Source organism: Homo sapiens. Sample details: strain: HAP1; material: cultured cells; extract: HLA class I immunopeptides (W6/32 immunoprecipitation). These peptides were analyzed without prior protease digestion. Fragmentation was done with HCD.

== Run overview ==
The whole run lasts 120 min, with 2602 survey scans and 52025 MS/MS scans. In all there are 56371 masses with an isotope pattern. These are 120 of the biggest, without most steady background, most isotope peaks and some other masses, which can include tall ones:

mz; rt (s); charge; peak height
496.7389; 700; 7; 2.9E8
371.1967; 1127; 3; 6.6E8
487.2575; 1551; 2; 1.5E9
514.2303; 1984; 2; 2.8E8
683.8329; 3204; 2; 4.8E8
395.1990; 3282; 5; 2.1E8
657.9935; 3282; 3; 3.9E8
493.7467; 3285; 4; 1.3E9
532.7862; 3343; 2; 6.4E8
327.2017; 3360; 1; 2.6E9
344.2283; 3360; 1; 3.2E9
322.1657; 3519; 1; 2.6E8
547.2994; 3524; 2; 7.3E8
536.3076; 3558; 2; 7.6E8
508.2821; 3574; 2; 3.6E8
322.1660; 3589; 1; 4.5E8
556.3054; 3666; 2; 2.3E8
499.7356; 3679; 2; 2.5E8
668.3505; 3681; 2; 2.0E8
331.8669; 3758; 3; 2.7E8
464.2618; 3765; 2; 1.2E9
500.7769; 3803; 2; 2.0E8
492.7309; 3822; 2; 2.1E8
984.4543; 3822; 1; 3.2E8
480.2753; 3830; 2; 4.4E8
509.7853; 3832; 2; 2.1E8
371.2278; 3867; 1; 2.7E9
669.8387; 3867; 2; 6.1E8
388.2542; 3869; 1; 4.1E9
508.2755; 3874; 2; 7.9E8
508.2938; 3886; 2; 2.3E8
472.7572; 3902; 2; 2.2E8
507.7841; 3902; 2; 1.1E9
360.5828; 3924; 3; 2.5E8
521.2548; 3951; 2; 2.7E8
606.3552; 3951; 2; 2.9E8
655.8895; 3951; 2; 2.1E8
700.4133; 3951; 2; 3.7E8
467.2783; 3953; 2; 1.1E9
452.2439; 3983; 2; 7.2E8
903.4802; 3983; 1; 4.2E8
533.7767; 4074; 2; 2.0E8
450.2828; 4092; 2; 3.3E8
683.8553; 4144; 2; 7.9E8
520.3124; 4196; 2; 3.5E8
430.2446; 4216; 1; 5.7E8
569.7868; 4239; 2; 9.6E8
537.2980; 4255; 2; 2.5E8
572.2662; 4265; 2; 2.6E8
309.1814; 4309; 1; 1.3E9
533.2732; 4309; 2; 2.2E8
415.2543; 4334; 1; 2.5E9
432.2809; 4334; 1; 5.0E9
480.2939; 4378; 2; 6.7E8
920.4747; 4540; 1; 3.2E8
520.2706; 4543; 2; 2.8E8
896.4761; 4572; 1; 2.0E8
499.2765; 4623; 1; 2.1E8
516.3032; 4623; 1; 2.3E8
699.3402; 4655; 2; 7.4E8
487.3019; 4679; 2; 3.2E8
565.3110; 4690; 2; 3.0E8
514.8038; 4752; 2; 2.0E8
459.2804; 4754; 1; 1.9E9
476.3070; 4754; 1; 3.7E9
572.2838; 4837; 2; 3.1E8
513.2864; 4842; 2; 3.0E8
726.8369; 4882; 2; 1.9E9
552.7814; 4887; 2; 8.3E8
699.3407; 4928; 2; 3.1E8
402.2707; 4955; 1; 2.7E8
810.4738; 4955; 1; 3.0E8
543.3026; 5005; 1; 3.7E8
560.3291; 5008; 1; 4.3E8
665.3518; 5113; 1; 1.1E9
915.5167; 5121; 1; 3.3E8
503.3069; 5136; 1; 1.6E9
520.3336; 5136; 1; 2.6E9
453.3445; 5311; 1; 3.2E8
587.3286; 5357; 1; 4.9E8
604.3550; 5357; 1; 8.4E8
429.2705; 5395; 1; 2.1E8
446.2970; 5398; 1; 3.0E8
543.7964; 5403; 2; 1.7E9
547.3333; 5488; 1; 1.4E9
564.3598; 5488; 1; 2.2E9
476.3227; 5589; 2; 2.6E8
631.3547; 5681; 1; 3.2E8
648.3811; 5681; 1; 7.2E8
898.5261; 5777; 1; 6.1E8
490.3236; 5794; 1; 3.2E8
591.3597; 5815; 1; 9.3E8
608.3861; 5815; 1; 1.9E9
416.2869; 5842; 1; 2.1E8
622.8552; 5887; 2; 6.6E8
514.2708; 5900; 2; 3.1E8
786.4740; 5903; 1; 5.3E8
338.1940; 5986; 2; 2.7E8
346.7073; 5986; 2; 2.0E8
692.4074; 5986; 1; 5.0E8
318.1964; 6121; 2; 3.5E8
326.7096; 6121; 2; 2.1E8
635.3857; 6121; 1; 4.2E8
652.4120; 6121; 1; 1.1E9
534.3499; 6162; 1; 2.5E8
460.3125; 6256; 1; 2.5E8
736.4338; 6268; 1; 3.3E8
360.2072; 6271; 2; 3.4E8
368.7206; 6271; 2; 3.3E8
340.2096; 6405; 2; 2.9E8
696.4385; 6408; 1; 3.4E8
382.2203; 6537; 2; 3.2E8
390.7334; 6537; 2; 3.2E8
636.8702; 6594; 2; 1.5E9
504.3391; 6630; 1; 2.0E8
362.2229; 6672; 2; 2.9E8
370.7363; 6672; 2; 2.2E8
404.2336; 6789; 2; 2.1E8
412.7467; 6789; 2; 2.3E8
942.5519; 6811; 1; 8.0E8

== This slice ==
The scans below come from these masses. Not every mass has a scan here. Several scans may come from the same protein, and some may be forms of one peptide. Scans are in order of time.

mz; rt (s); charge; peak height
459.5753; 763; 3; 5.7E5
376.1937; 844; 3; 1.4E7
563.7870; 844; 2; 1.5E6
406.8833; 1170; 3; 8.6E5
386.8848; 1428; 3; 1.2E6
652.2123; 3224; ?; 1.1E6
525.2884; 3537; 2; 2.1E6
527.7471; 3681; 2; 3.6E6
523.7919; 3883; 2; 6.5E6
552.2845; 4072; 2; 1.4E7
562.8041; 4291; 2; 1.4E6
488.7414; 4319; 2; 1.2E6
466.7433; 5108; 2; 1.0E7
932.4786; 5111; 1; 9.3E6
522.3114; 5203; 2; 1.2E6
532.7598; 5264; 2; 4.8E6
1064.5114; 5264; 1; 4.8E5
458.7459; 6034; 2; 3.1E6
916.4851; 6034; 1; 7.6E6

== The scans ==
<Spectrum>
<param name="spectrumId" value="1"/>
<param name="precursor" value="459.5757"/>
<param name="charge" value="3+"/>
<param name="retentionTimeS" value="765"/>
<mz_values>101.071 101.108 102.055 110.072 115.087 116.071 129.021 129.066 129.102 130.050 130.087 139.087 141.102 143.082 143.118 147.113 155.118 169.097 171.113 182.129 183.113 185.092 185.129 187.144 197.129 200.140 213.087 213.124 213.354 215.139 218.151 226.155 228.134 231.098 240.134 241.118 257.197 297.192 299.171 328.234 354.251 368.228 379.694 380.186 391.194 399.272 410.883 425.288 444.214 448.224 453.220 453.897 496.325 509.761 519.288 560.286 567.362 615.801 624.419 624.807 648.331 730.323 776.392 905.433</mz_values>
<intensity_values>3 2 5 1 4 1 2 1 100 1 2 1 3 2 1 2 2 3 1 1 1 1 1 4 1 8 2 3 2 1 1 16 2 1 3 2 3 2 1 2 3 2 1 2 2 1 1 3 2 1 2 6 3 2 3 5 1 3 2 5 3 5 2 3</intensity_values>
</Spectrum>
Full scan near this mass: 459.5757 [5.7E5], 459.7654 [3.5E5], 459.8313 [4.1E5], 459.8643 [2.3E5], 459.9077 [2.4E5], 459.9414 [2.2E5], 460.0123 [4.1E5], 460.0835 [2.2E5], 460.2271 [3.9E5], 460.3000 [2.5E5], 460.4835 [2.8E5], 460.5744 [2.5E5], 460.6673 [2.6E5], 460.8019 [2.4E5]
Peptide matches:
1. KETIEQEKRSE 0.99
Assigned peaks: 101.071 immonium Q | 101.108 a1 | 102.055 immonium E | 130.050 y1-H2O | 240.134 b2-H2O | 241.118 b2-NH3 | 379.694 y6-H2O++ | 380.186 y6-NH3++ | 391.194 y3 | 444.214 y7-H2O++ | 453.220 y7++ | 453.897 precursor-NH3+++ | 509.761 y8++ | 519.288 y4 | 560.286 y9++ | 615.801 y10-H2O++ | 624.807 y10++ | 648.331 y5 | 776.392 y6 | 905.433 y7

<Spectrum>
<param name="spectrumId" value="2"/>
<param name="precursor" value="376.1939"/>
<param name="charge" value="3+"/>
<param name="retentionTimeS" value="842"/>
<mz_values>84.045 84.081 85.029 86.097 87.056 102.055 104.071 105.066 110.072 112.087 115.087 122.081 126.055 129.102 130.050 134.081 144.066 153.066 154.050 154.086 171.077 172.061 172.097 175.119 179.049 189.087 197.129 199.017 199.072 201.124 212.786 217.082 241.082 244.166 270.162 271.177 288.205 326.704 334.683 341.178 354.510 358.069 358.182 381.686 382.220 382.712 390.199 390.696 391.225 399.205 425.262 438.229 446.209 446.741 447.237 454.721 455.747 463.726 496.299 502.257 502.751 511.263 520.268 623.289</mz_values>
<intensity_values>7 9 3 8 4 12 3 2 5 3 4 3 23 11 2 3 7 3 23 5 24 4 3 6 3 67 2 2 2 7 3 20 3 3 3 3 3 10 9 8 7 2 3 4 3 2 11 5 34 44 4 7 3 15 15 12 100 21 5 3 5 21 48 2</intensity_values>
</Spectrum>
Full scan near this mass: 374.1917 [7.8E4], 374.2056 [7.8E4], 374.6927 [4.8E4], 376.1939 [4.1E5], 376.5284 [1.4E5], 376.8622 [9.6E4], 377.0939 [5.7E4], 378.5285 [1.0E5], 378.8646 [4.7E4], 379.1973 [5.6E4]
Peptide matches:
1. SEEERAHRL 0.99
Assigned peaks: 84.045 immonium E-H2O | 86.097 immonium L/I | 102.055 immonium E | 110.072 immonium H | 112.087 immonium R-NH3 | 189.087 a2 | 199.072 b2-H2O | 217.082 b2 | 271.177 y2-NH3 | 288.205 y2 | 326.704 y5++ | 382.220 y6-H2O++ | 382.712 y6-NH3++ | 391.225 y6++ | 425.262 y3 | 446.741 y7-H2O++ | 447.237 y7-NH3++ | 455.747 y7++ | 496.299 y4 | 511.263 y8-H2O++ | 520.268 y8++

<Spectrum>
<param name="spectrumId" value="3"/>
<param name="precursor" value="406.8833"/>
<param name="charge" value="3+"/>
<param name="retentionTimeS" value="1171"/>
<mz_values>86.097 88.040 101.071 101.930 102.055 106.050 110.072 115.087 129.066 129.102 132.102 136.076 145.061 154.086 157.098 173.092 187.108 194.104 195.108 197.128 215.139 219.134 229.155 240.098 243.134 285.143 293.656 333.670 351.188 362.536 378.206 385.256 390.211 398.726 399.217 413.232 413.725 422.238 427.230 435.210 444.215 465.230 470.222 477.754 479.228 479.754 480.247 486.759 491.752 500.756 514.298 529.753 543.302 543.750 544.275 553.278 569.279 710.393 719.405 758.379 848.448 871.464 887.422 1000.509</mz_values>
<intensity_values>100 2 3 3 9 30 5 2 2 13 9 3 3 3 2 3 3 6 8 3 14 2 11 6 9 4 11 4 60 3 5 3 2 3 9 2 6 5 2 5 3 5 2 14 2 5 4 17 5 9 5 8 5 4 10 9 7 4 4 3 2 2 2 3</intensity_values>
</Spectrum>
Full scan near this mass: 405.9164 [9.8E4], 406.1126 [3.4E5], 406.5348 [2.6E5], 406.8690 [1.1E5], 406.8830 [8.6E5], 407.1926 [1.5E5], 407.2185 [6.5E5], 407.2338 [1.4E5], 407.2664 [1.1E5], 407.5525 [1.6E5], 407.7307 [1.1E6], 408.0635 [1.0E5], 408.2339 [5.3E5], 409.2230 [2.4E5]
Peptide matches:
1. IEQEKRSEIS 0.98
Assigned peaks: 86.097 immonium L/I | 88.040 y1-H2O | 101.071 immonium Q | 102.055 immonium E | 106.050 y1 | 215.139 a2 | 219.134 y2 | 243.134 b2 | 427.230 b7-H2O++ | 435.210 y4 | 479.754 y8-H2O++ | 480.247 y8-NH3++ | 491.752 b8-H2O++ | 500.756 b8++ | 544.275 y9-H2O++ | 553.278 y9++ | 719.405 y6 | 848.448 y7 | 871.464 b7 | 1000.509 b8

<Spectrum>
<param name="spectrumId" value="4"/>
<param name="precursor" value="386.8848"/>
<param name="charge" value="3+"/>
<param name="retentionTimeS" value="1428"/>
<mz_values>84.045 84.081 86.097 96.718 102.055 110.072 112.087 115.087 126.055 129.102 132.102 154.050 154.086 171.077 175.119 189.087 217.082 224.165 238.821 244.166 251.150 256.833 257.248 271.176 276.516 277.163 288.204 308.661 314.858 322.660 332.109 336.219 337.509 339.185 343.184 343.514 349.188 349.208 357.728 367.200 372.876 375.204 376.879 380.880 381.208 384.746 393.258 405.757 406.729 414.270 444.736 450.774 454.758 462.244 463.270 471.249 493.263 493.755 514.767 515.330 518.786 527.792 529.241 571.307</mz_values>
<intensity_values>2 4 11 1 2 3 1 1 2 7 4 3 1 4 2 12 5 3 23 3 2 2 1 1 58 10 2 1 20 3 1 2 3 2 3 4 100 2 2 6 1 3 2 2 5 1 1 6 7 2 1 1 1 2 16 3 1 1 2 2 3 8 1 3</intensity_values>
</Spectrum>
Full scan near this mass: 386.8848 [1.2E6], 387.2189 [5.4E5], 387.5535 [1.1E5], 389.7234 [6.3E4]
Peptide matches:
1. SEDRRQVRL 0.99
Assigned peaks: 84.045 immonium E-H2O | 86.097 immonium L/I | 102.055 immonium E | 112.087 immonium R-NH3 | 132.102 y1 | 189.087 a2 | 217.082 b2 | 271.176 y2-NH3 | 276.516 y6+++ | 288.204 y2 | 314.858 y7+++ | 322.660 b5++ | 332.109 b3 | 336.219 y5++ | 380.880 precursor-H2O+++ | 381.208 precursor-NH3+++ | 405.757 y6-NH3++ | 414.270 y6++ | 463.270 y7-NH3++ | 515.330 y4 | 527.792 y8-NH3++

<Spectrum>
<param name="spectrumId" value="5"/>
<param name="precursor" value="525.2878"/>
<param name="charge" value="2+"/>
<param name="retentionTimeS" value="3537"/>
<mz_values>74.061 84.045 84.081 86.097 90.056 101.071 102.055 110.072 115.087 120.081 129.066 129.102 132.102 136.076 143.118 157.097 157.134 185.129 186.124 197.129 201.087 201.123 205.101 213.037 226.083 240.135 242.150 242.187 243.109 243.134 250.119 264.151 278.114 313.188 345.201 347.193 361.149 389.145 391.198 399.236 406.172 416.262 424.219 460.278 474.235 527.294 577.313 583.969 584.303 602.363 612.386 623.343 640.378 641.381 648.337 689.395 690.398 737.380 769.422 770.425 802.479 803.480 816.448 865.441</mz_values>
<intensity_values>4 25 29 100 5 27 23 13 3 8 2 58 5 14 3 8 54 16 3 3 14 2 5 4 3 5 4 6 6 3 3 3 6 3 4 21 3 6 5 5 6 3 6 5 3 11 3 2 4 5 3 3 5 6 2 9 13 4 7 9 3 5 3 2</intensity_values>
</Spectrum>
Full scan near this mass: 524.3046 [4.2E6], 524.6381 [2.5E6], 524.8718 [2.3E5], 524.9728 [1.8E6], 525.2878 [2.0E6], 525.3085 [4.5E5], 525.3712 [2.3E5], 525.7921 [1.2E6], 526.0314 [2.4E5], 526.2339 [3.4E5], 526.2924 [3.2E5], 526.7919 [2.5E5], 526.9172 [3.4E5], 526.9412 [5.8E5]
Peptide matches:
1. ALQNYIKEA 0.99
Assigned peaks: 84.045 immonium E-H2O | 84.081 immonium K-NH3 | 86.097 immonium L/I | 90.056 y1 | 101.071 immonium Q | 102.055 immonium E | 136.076 immonium Y | 157.134 a2 | 185.129 b2 | 201.087 y2-H2O | 313.188 b3 | 347.193 y3 | 391.198 int(NYI) | 406.172 int(QNY) | 424.219 y7-H2O++ | 460.278 y4 | 623.343 y5 | 737.380 y6 | 865.441 y7

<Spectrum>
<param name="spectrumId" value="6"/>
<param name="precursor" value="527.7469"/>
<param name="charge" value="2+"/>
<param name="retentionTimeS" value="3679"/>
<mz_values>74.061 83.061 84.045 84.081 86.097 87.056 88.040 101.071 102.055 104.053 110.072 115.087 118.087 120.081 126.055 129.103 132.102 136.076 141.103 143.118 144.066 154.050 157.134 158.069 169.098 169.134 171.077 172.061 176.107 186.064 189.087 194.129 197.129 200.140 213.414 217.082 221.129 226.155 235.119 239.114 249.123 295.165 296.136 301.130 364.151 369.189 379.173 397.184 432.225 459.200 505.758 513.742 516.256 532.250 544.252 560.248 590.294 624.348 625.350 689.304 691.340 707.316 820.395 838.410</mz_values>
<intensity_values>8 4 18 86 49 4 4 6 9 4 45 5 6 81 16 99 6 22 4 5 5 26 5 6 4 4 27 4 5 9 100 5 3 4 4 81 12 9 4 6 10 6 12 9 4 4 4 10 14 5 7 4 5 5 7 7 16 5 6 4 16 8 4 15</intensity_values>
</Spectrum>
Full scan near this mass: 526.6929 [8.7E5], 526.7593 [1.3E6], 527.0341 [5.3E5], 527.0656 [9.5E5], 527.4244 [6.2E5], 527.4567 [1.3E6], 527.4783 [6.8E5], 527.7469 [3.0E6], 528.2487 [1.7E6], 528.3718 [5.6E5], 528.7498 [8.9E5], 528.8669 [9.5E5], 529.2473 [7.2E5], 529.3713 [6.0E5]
Peptide matches:
1. SEFTGTHYI 0.99
Assigned peaks: 74.061 immonium T | 84.045 immonium E-H2O | 86.097 immonium L/I | 102.055 immonium E | 110.072 immonium H | 120.081 immonium F | 132.102 y1 | 136.076 immonium Y | 189.087 a2 | 217.082 b2 | 221.129 int(FT-CO) | 239.114 int(TH) | 249.123 int(FT) | 295.165 y2 | 296.136 int(GTH) | 301.130 int(HY) | 364.151 b3 | 397.184 int(TGTH) | 432.225 y3 | 459.200 int(GTHY) | 590.294 y5 | 691.340 y6 | 820.395 y7-H2O | 838.410 y7

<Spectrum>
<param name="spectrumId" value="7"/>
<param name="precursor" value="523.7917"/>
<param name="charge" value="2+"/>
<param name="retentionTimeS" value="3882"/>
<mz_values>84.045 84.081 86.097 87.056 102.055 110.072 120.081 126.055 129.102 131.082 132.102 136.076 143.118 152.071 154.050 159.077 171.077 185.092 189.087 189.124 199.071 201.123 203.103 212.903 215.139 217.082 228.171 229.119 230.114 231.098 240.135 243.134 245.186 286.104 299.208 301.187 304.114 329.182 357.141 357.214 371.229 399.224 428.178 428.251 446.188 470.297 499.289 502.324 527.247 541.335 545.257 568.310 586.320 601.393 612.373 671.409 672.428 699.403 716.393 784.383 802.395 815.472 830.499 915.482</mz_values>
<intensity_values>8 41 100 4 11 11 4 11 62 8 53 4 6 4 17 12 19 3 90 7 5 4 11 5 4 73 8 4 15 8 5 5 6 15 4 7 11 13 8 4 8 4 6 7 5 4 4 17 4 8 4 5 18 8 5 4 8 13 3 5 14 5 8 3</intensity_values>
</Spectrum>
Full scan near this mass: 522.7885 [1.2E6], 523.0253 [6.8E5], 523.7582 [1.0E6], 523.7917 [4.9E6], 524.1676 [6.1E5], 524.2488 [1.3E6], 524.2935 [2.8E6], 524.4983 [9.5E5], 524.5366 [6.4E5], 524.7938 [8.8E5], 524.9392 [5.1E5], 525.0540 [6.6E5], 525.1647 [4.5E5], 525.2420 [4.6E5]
Peptide matches:
1. SESAAVKEIL 0.99
Assigned peaks: 84.045 immonium E-H2O | 84.081 immonium K-NH3 | 86.097 immonium L/I | 102.055 immonium E | 131.082 int(SA-CO) | 132.102 y1 | 159.077 int(SA) | 189.087 a2 | 199.071 b2-H2O | 215.139 int(EI-CO) | 217.082 b2 | 228.171 int(VK) | 230.114 int(SAA) | 243.134 int(EI) | 245.186 y2 | 286.104 b3-H2O | 299.208 int(AVK) | 304.114 b3 | 329.182 int(SAAV) | 357.141 b4-H2O | 357.214 int(VKE) | 371.229 int(KEI) | 428.178 b5-H2O | 428.251 int(AVKE) | 446.188 b5 | 470.297 int(VKEI) | 502.324 y4 | 527.247 b6-H2O | 545.257 b6 | 601.393 y5 | 672.428 y6 | 784.383 b8-H2O | 802.395 b8 | 830.499 y8 | 915.482 b9

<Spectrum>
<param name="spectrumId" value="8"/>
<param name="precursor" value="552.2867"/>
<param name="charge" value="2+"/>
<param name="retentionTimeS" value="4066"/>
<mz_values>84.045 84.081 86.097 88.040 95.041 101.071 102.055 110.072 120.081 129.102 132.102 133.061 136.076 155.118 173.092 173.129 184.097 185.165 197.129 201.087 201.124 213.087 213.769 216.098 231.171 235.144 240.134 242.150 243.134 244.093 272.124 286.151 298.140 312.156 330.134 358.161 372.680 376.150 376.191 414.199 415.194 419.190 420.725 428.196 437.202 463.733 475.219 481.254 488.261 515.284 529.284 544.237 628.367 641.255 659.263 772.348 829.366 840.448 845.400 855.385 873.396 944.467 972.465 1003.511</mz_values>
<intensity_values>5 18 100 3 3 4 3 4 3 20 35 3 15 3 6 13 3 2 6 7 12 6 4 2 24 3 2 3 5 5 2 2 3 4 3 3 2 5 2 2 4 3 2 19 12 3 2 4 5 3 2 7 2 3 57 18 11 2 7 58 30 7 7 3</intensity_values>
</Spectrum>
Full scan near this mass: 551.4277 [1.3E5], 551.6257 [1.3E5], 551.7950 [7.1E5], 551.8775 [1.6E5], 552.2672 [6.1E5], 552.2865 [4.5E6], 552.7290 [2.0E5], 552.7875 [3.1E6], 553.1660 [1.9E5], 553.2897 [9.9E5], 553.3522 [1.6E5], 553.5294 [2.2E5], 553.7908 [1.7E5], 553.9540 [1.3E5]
Peptide matches:
1. REEEDITVL 0.99
Assigned peaks: 84.045 immonium E-H2O | 86.097 immonium L/I | 88.040 immonium D | 102.055 immonium E | 132.102 y1 | 173.129 int(TV-CO) | 201.124 int(TV) | 231.171 y2 | 286.151 b2 | 330.134 b5++ | 358.161 int(EDI) | 415.194 b3 | 428.196 b7-H2O++ | 437.202 b7++ | 544.237 b4 | 641.255 b5-H2O | 659.263 b5 | 772.348 b6 | 845.400 a7 | 855.385 b7-H2O | 873.396 b7 | 944.467 a8 | 972.465 b8

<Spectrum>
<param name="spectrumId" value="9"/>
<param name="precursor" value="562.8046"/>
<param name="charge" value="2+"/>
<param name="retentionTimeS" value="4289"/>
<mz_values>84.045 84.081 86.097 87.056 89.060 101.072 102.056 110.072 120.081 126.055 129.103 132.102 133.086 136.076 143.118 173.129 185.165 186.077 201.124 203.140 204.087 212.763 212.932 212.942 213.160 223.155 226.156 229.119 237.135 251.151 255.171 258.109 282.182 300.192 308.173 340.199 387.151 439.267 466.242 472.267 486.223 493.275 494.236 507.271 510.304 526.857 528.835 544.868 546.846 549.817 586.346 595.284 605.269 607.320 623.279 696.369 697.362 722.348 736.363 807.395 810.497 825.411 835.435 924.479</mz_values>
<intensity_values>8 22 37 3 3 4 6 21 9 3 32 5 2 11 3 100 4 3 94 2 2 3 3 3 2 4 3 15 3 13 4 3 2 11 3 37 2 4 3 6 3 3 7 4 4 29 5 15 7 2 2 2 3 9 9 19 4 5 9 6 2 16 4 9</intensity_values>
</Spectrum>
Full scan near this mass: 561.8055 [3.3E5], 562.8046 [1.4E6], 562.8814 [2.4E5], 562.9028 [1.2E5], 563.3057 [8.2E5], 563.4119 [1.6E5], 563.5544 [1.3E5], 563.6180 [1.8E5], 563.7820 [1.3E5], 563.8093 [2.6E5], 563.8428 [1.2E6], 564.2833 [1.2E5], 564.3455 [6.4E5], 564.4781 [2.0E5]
Peptide matches:
1. SLVEGEAVHLA 0.98
Assigned peaks: 84.045 immonium E-H2O | 86.097 immonium L/I | 102.056 immonium E | 110.072 immonium H | 173.129 a2 | 185.165 int(LV-CO) | 201.124 b2 | 203.140 y2 | 213.160 int(LV) | 223.155 int(HL-CO) | 229.119 int(VE) | 237.135 int(VH) | 251.151 int(HL) | 258.109 int(GEA) | 282.182 b3-H2O | 300.192 b3 | 308.173 int(AVH) | 340.199 y3 | 387.151 int(EGEA) | 439.267 y4 | 510.304 y5 | 696.369 y7 | 807.395 y8-H2O | 825.411 y8 | 924.479 y9

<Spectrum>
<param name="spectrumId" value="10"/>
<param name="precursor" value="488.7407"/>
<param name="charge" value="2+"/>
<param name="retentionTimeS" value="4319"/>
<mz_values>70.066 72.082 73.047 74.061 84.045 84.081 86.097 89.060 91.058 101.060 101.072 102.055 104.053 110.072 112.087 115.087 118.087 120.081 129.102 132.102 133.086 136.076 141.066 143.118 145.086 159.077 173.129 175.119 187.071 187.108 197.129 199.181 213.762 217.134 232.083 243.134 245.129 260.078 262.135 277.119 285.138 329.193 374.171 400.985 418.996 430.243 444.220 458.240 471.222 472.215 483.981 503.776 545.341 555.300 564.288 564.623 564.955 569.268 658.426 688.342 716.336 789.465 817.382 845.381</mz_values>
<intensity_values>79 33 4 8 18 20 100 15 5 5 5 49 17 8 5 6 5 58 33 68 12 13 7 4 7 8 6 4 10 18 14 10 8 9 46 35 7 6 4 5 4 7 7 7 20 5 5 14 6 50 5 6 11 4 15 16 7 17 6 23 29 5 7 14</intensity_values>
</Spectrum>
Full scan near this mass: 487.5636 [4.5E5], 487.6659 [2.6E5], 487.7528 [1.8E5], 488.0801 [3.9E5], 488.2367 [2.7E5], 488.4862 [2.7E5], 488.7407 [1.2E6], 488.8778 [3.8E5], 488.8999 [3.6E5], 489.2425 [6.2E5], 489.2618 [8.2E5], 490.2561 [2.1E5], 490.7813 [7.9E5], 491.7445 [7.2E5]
Peptide matches:
1. REGEPFEL 0.95
Assigned peaks: 70.066 immonium P | 84.045 immonium E-H2O | 86.097 immonium L/I | 102.055 immonium E | 112.087 immonium R-NH3 | 120.081 immonium F | 132.102 y1 | 159.077 int(EG-CO) | 187.071 int(EG) | 217.134 int(PF-CO) | 243.134 y2-H2O | 245.129 int(PF) | 277.119 int(FE) | 285.138 b5++ | 374.171 int(EPF) | 444.220 a4 | 472.215 b4 | 569.268 b5 | 688.342 a6 | 716.336 b6 | 817.382 a7 | 845.381 b7

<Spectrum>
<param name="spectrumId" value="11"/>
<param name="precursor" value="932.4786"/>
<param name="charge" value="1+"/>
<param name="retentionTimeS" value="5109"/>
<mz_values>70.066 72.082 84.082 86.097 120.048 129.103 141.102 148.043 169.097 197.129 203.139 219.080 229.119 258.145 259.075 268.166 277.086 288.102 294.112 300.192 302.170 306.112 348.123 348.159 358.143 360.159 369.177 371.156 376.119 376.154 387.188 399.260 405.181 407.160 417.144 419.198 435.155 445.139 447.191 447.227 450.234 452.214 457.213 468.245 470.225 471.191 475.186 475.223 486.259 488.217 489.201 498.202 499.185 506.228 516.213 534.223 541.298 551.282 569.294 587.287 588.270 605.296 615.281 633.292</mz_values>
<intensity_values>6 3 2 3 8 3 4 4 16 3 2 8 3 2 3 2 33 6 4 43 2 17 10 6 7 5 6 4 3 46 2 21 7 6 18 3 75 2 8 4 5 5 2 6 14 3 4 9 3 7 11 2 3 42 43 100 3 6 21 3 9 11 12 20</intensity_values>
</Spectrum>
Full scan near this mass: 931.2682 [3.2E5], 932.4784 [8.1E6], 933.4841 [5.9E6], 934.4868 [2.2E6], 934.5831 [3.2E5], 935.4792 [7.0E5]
Peptide matches:
1. SAM(ox)EVVPAL 0.99
Assigned peaks: 70.066 immonium P | 72.082 immonium V | 86.097 immonium L/I | 141.102 int(PA-CO) | 169.097 int(PA) | 197.129 int(VP) | 203.139 y2 | 219.080 int(AM(ox)) | 229.119 int(EV) | 259.075 int(M(ox)E-H2O) | 268.166 int(VPA) | 277.086 int(M(ox)E) | 300.192 y3 | 306.112 b3 | 348.123 int(AM(ox)E) | 358.143 int(M(ox)EV-H2O) | 371.156 b4-CH4SO | 376.154 int(M(ox)EV) | 399.260 y4 | 407.160 a4 | 417.144 b4-H2O | 435.155 b4 | 447.191 int(AM(ox)EV) | 470.225 b5-CH4SO | 475.223 int(M(ox)EVV) | 506.228 a5 | 516.213 b5-H2O | 534.223 b5 | 569.294 b6-CH4SO | 605.296 a6 | 615.281 b6-H2O | 633.292 b6

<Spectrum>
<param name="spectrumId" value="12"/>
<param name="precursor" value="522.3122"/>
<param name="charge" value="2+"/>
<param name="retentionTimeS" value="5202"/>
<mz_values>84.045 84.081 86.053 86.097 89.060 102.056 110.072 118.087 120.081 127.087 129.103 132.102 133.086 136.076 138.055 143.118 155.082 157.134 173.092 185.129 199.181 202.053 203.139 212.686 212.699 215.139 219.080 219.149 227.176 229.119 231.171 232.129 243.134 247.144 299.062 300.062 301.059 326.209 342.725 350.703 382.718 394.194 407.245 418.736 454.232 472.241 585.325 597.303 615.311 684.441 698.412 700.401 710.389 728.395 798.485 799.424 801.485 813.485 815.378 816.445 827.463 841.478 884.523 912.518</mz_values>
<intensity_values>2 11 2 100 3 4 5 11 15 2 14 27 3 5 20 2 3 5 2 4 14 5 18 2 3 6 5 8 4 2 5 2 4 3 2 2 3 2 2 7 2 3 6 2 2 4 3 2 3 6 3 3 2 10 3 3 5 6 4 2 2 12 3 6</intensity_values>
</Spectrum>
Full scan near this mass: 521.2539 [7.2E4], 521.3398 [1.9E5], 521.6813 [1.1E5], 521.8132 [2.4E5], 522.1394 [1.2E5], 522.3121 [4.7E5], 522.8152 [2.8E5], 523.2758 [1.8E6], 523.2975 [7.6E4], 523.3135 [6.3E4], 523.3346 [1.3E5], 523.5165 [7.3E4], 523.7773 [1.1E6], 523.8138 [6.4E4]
Peptide matches:
1. LESRELLAL 0.80
Assigned peaks: 84.045 immonium E-H2O | 86.097 immonium L/I | 102.056 immonium E | 132.102 y1 | 185.129 y2-H2O | 199.181 int(LL-CO) | 203.139 y2 | 215.139 a2 | 227.176 int(LL) | 243.134 b2 | 597.303 b5-H2O | 615.311 b5 | 700.401 a6 | 710.389 b6-H2O | 728.395 b6 | 801.485 y7 | 813.485 a7 | 841.478 b7 | 884.523 a8 | 912.518 b8

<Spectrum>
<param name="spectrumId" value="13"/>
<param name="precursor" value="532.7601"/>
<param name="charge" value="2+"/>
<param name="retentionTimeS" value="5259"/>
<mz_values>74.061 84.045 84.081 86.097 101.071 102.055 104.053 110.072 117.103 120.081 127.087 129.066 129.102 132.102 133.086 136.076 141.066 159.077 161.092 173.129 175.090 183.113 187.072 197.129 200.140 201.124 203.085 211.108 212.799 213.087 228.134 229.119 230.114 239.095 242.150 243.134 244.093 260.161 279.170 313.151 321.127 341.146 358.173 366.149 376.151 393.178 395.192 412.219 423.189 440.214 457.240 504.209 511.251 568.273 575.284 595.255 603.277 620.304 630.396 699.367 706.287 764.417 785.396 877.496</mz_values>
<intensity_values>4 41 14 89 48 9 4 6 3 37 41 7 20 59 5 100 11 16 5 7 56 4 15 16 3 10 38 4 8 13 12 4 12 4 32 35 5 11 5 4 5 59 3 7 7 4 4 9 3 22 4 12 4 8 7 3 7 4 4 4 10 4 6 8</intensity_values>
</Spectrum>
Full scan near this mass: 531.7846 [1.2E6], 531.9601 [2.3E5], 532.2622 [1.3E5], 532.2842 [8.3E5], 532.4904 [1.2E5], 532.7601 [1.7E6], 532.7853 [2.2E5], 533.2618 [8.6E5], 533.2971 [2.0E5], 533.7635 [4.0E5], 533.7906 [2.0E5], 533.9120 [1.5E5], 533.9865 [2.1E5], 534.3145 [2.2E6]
Peptide matches:
1. AMYPDQVQL 0.98
Assigned peaks: 84.045 immonium Q-NH3 | 86.097 immonium L/I | 101.071 immonium Q | 104.053 immonium M | 132.102 y1 | 136.076 immonium Y | 175.090 a2 | 200.140 int(QV-CO) | 203.085 b2 | 213.087 int(PD) | 228.134 int(QV) | 242.150 y2-H2O | 243.134 y2-NH3 | 244.093 int(DQ) | 260.161 y2 | 341.146 int(PDQ) | 366.149 b3 | 376.151 int(YPD) | 440.214 int(PDQV) | 504.209 int(YPDQ) | 568.273 int(PDQVQ) | 699.367 y6 | 706.287 b6

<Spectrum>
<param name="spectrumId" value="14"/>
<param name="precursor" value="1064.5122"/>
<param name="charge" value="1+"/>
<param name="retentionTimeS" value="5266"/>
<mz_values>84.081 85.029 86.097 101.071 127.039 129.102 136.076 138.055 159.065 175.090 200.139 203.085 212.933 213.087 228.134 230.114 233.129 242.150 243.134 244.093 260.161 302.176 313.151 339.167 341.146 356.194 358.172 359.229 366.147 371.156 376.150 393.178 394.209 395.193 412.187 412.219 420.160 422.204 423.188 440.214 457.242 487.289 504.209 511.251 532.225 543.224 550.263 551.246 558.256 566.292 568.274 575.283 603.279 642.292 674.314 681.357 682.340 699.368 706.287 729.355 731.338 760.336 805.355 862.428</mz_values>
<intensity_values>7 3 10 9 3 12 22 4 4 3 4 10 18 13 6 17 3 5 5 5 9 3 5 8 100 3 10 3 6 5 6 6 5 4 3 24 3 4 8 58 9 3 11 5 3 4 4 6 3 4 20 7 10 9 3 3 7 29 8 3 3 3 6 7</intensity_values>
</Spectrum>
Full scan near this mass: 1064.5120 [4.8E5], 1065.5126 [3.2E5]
The same neutral mass as scan 13, in a different charge state and at about the same time. Shared peaks include that scan's b2, b3, b6, y2 and y6.
Peptide matches:
1. AMYPDQVQL 0.99
Assigned peaks: 86.097 immonium L/I | 101.071 immonium Q | 136.076 immonium Y | 175.090 a2 | 203.085 b2 | 242.150 y2-H2O | 260.161 y2 | 341.146 int(PDQ) | 356.194 int(QVQ) | 359.229 y3 | 366.147 b3 | 376.150 int(YPD) | 440.214 int(PDQV) | 487.289 y4 | 504.209 int(YPDQ) | 568.274 int(PDQVQ) | 681.357 y6-H2O | 682.340 y6-NH3 | 699.368 y6 | 706.287 b6 | 805.355 b7 | 862.428 y7

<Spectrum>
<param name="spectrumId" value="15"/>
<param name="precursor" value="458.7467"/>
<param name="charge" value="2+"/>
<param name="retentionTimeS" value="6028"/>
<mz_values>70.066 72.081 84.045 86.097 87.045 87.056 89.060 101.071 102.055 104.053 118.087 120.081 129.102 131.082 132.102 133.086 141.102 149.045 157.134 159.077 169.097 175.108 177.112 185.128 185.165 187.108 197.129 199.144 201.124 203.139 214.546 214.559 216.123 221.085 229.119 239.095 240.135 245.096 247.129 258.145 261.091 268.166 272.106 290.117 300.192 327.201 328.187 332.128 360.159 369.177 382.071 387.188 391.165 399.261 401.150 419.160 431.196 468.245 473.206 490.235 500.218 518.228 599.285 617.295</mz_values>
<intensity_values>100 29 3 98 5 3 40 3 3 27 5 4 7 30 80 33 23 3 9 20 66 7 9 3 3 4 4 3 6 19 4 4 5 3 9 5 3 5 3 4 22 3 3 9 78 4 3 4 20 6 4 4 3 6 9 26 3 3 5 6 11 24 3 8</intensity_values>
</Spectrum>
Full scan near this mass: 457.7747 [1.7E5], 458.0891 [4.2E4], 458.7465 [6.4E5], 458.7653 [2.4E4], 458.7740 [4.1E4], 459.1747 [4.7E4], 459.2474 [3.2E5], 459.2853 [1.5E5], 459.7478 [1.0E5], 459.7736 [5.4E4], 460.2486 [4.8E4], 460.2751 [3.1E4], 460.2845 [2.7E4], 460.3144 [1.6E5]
Against scan 11, this peptide measures about 15.99 Da lighter. Shared peaks include that scan's y2, y3 and y4. Moved by the same mass: that scan's b3 to 290.117, b4 to 419.160, b5 to 518.228, b6 to 617.295.
Peptide matches:
1. SAMEVVPAL 0.99
Assigned peaks: 70.066 immonium P | 72.081 immonium V | 84.045 immonium E-H2O | 86.097 immonium L/I | 102.055 immonium E | 104.053 immonium M | 131.082 a2 | 132.102 y1 | 141.102 int(PA-CO) | 159.077 b2 | 169.097 int(PA) | 185.128 y2-H2O | 197.129 int(VP) | 199.144 int(VV) | 201.124 int(EV-CO) | 203.139 y2 | 229.119 int(EV) | 261.091 int(ME) | 268.166 int(VPA) | 272.106 b3-H2O | 290.117 b3 | 300.192 y3 | 328.187 int(EVV) | 332.128 int(AME) | 360.159 int(MEV) | 391.165 a4 | 399.261 y4 | 401.150 b4-H2O | 419.160 b4 | 431.196 int(AMEV) | 490.235 a5 | 500.218 b5-H2O | 518.228 b5 | 599.285 b6-H2O | 617.295 b6

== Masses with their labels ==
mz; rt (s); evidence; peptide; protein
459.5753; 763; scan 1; KETIEQEKRSE; TMSB10
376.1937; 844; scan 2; SEEERAHRL; BRD2
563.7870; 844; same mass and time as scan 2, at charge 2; SEEERAHRL; BRD2
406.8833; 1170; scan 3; IEQEKRSEIS; TMSB10
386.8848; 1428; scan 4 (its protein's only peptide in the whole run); SEDRRQVRL; TRIM21 (rests on one peptide)
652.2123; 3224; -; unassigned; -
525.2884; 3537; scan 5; ALQNYIKEA; TFAP2C
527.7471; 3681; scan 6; SEFTGTHYI; FBXO21
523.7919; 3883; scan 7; SESAAVKEIL; PARK7
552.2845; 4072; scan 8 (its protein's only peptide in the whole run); REEEDITVL; PSRC1 (rests on one peptide)
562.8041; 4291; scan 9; SLVEGEAVHLA; TFAP2C (or a close relative)
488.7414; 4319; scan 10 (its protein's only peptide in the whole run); REGEPFEL; PTGFRN (rests on one peptide)
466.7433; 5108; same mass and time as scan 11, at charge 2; SAM(ox)EVVPAL; FBXO21
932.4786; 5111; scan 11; SAM(ox)EVVPAL; FBXO21
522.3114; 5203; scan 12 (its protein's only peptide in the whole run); LESRELLAL (uncertain); NMD3, if the peptide is right (rests on one peptide)
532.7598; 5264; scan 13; AMYPDQVQL; FBXO21
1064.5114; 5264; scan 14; AMYPDQVQL; FBXO21
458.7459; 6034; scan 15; SAMEVVPAL; FBXO21
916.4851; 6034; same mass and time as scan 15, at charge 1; SAMEVVPAL; FBXO21

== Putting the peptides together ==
- Scans 1 and 3: 2 peptides of Thymosin beta-10 (TMSB10, P63313). These scans cover residues 32-44 of its 44 residues.
- Scans 5 and 9: 2 peptides of Transcription factor AP-2 gamma (TFAP2C, Q92754). These scans cover residues 304-314 and 411-419 of its 450 residues. 1 of the peptides could also come from a close relative.
- Scans 6, 11, 13, 14 and 15: 3 peptides of F-box only protein 21 (FBXO21, O94952). These scans cover residues 8-16, 417-425 and 587-595 of its 628 residues.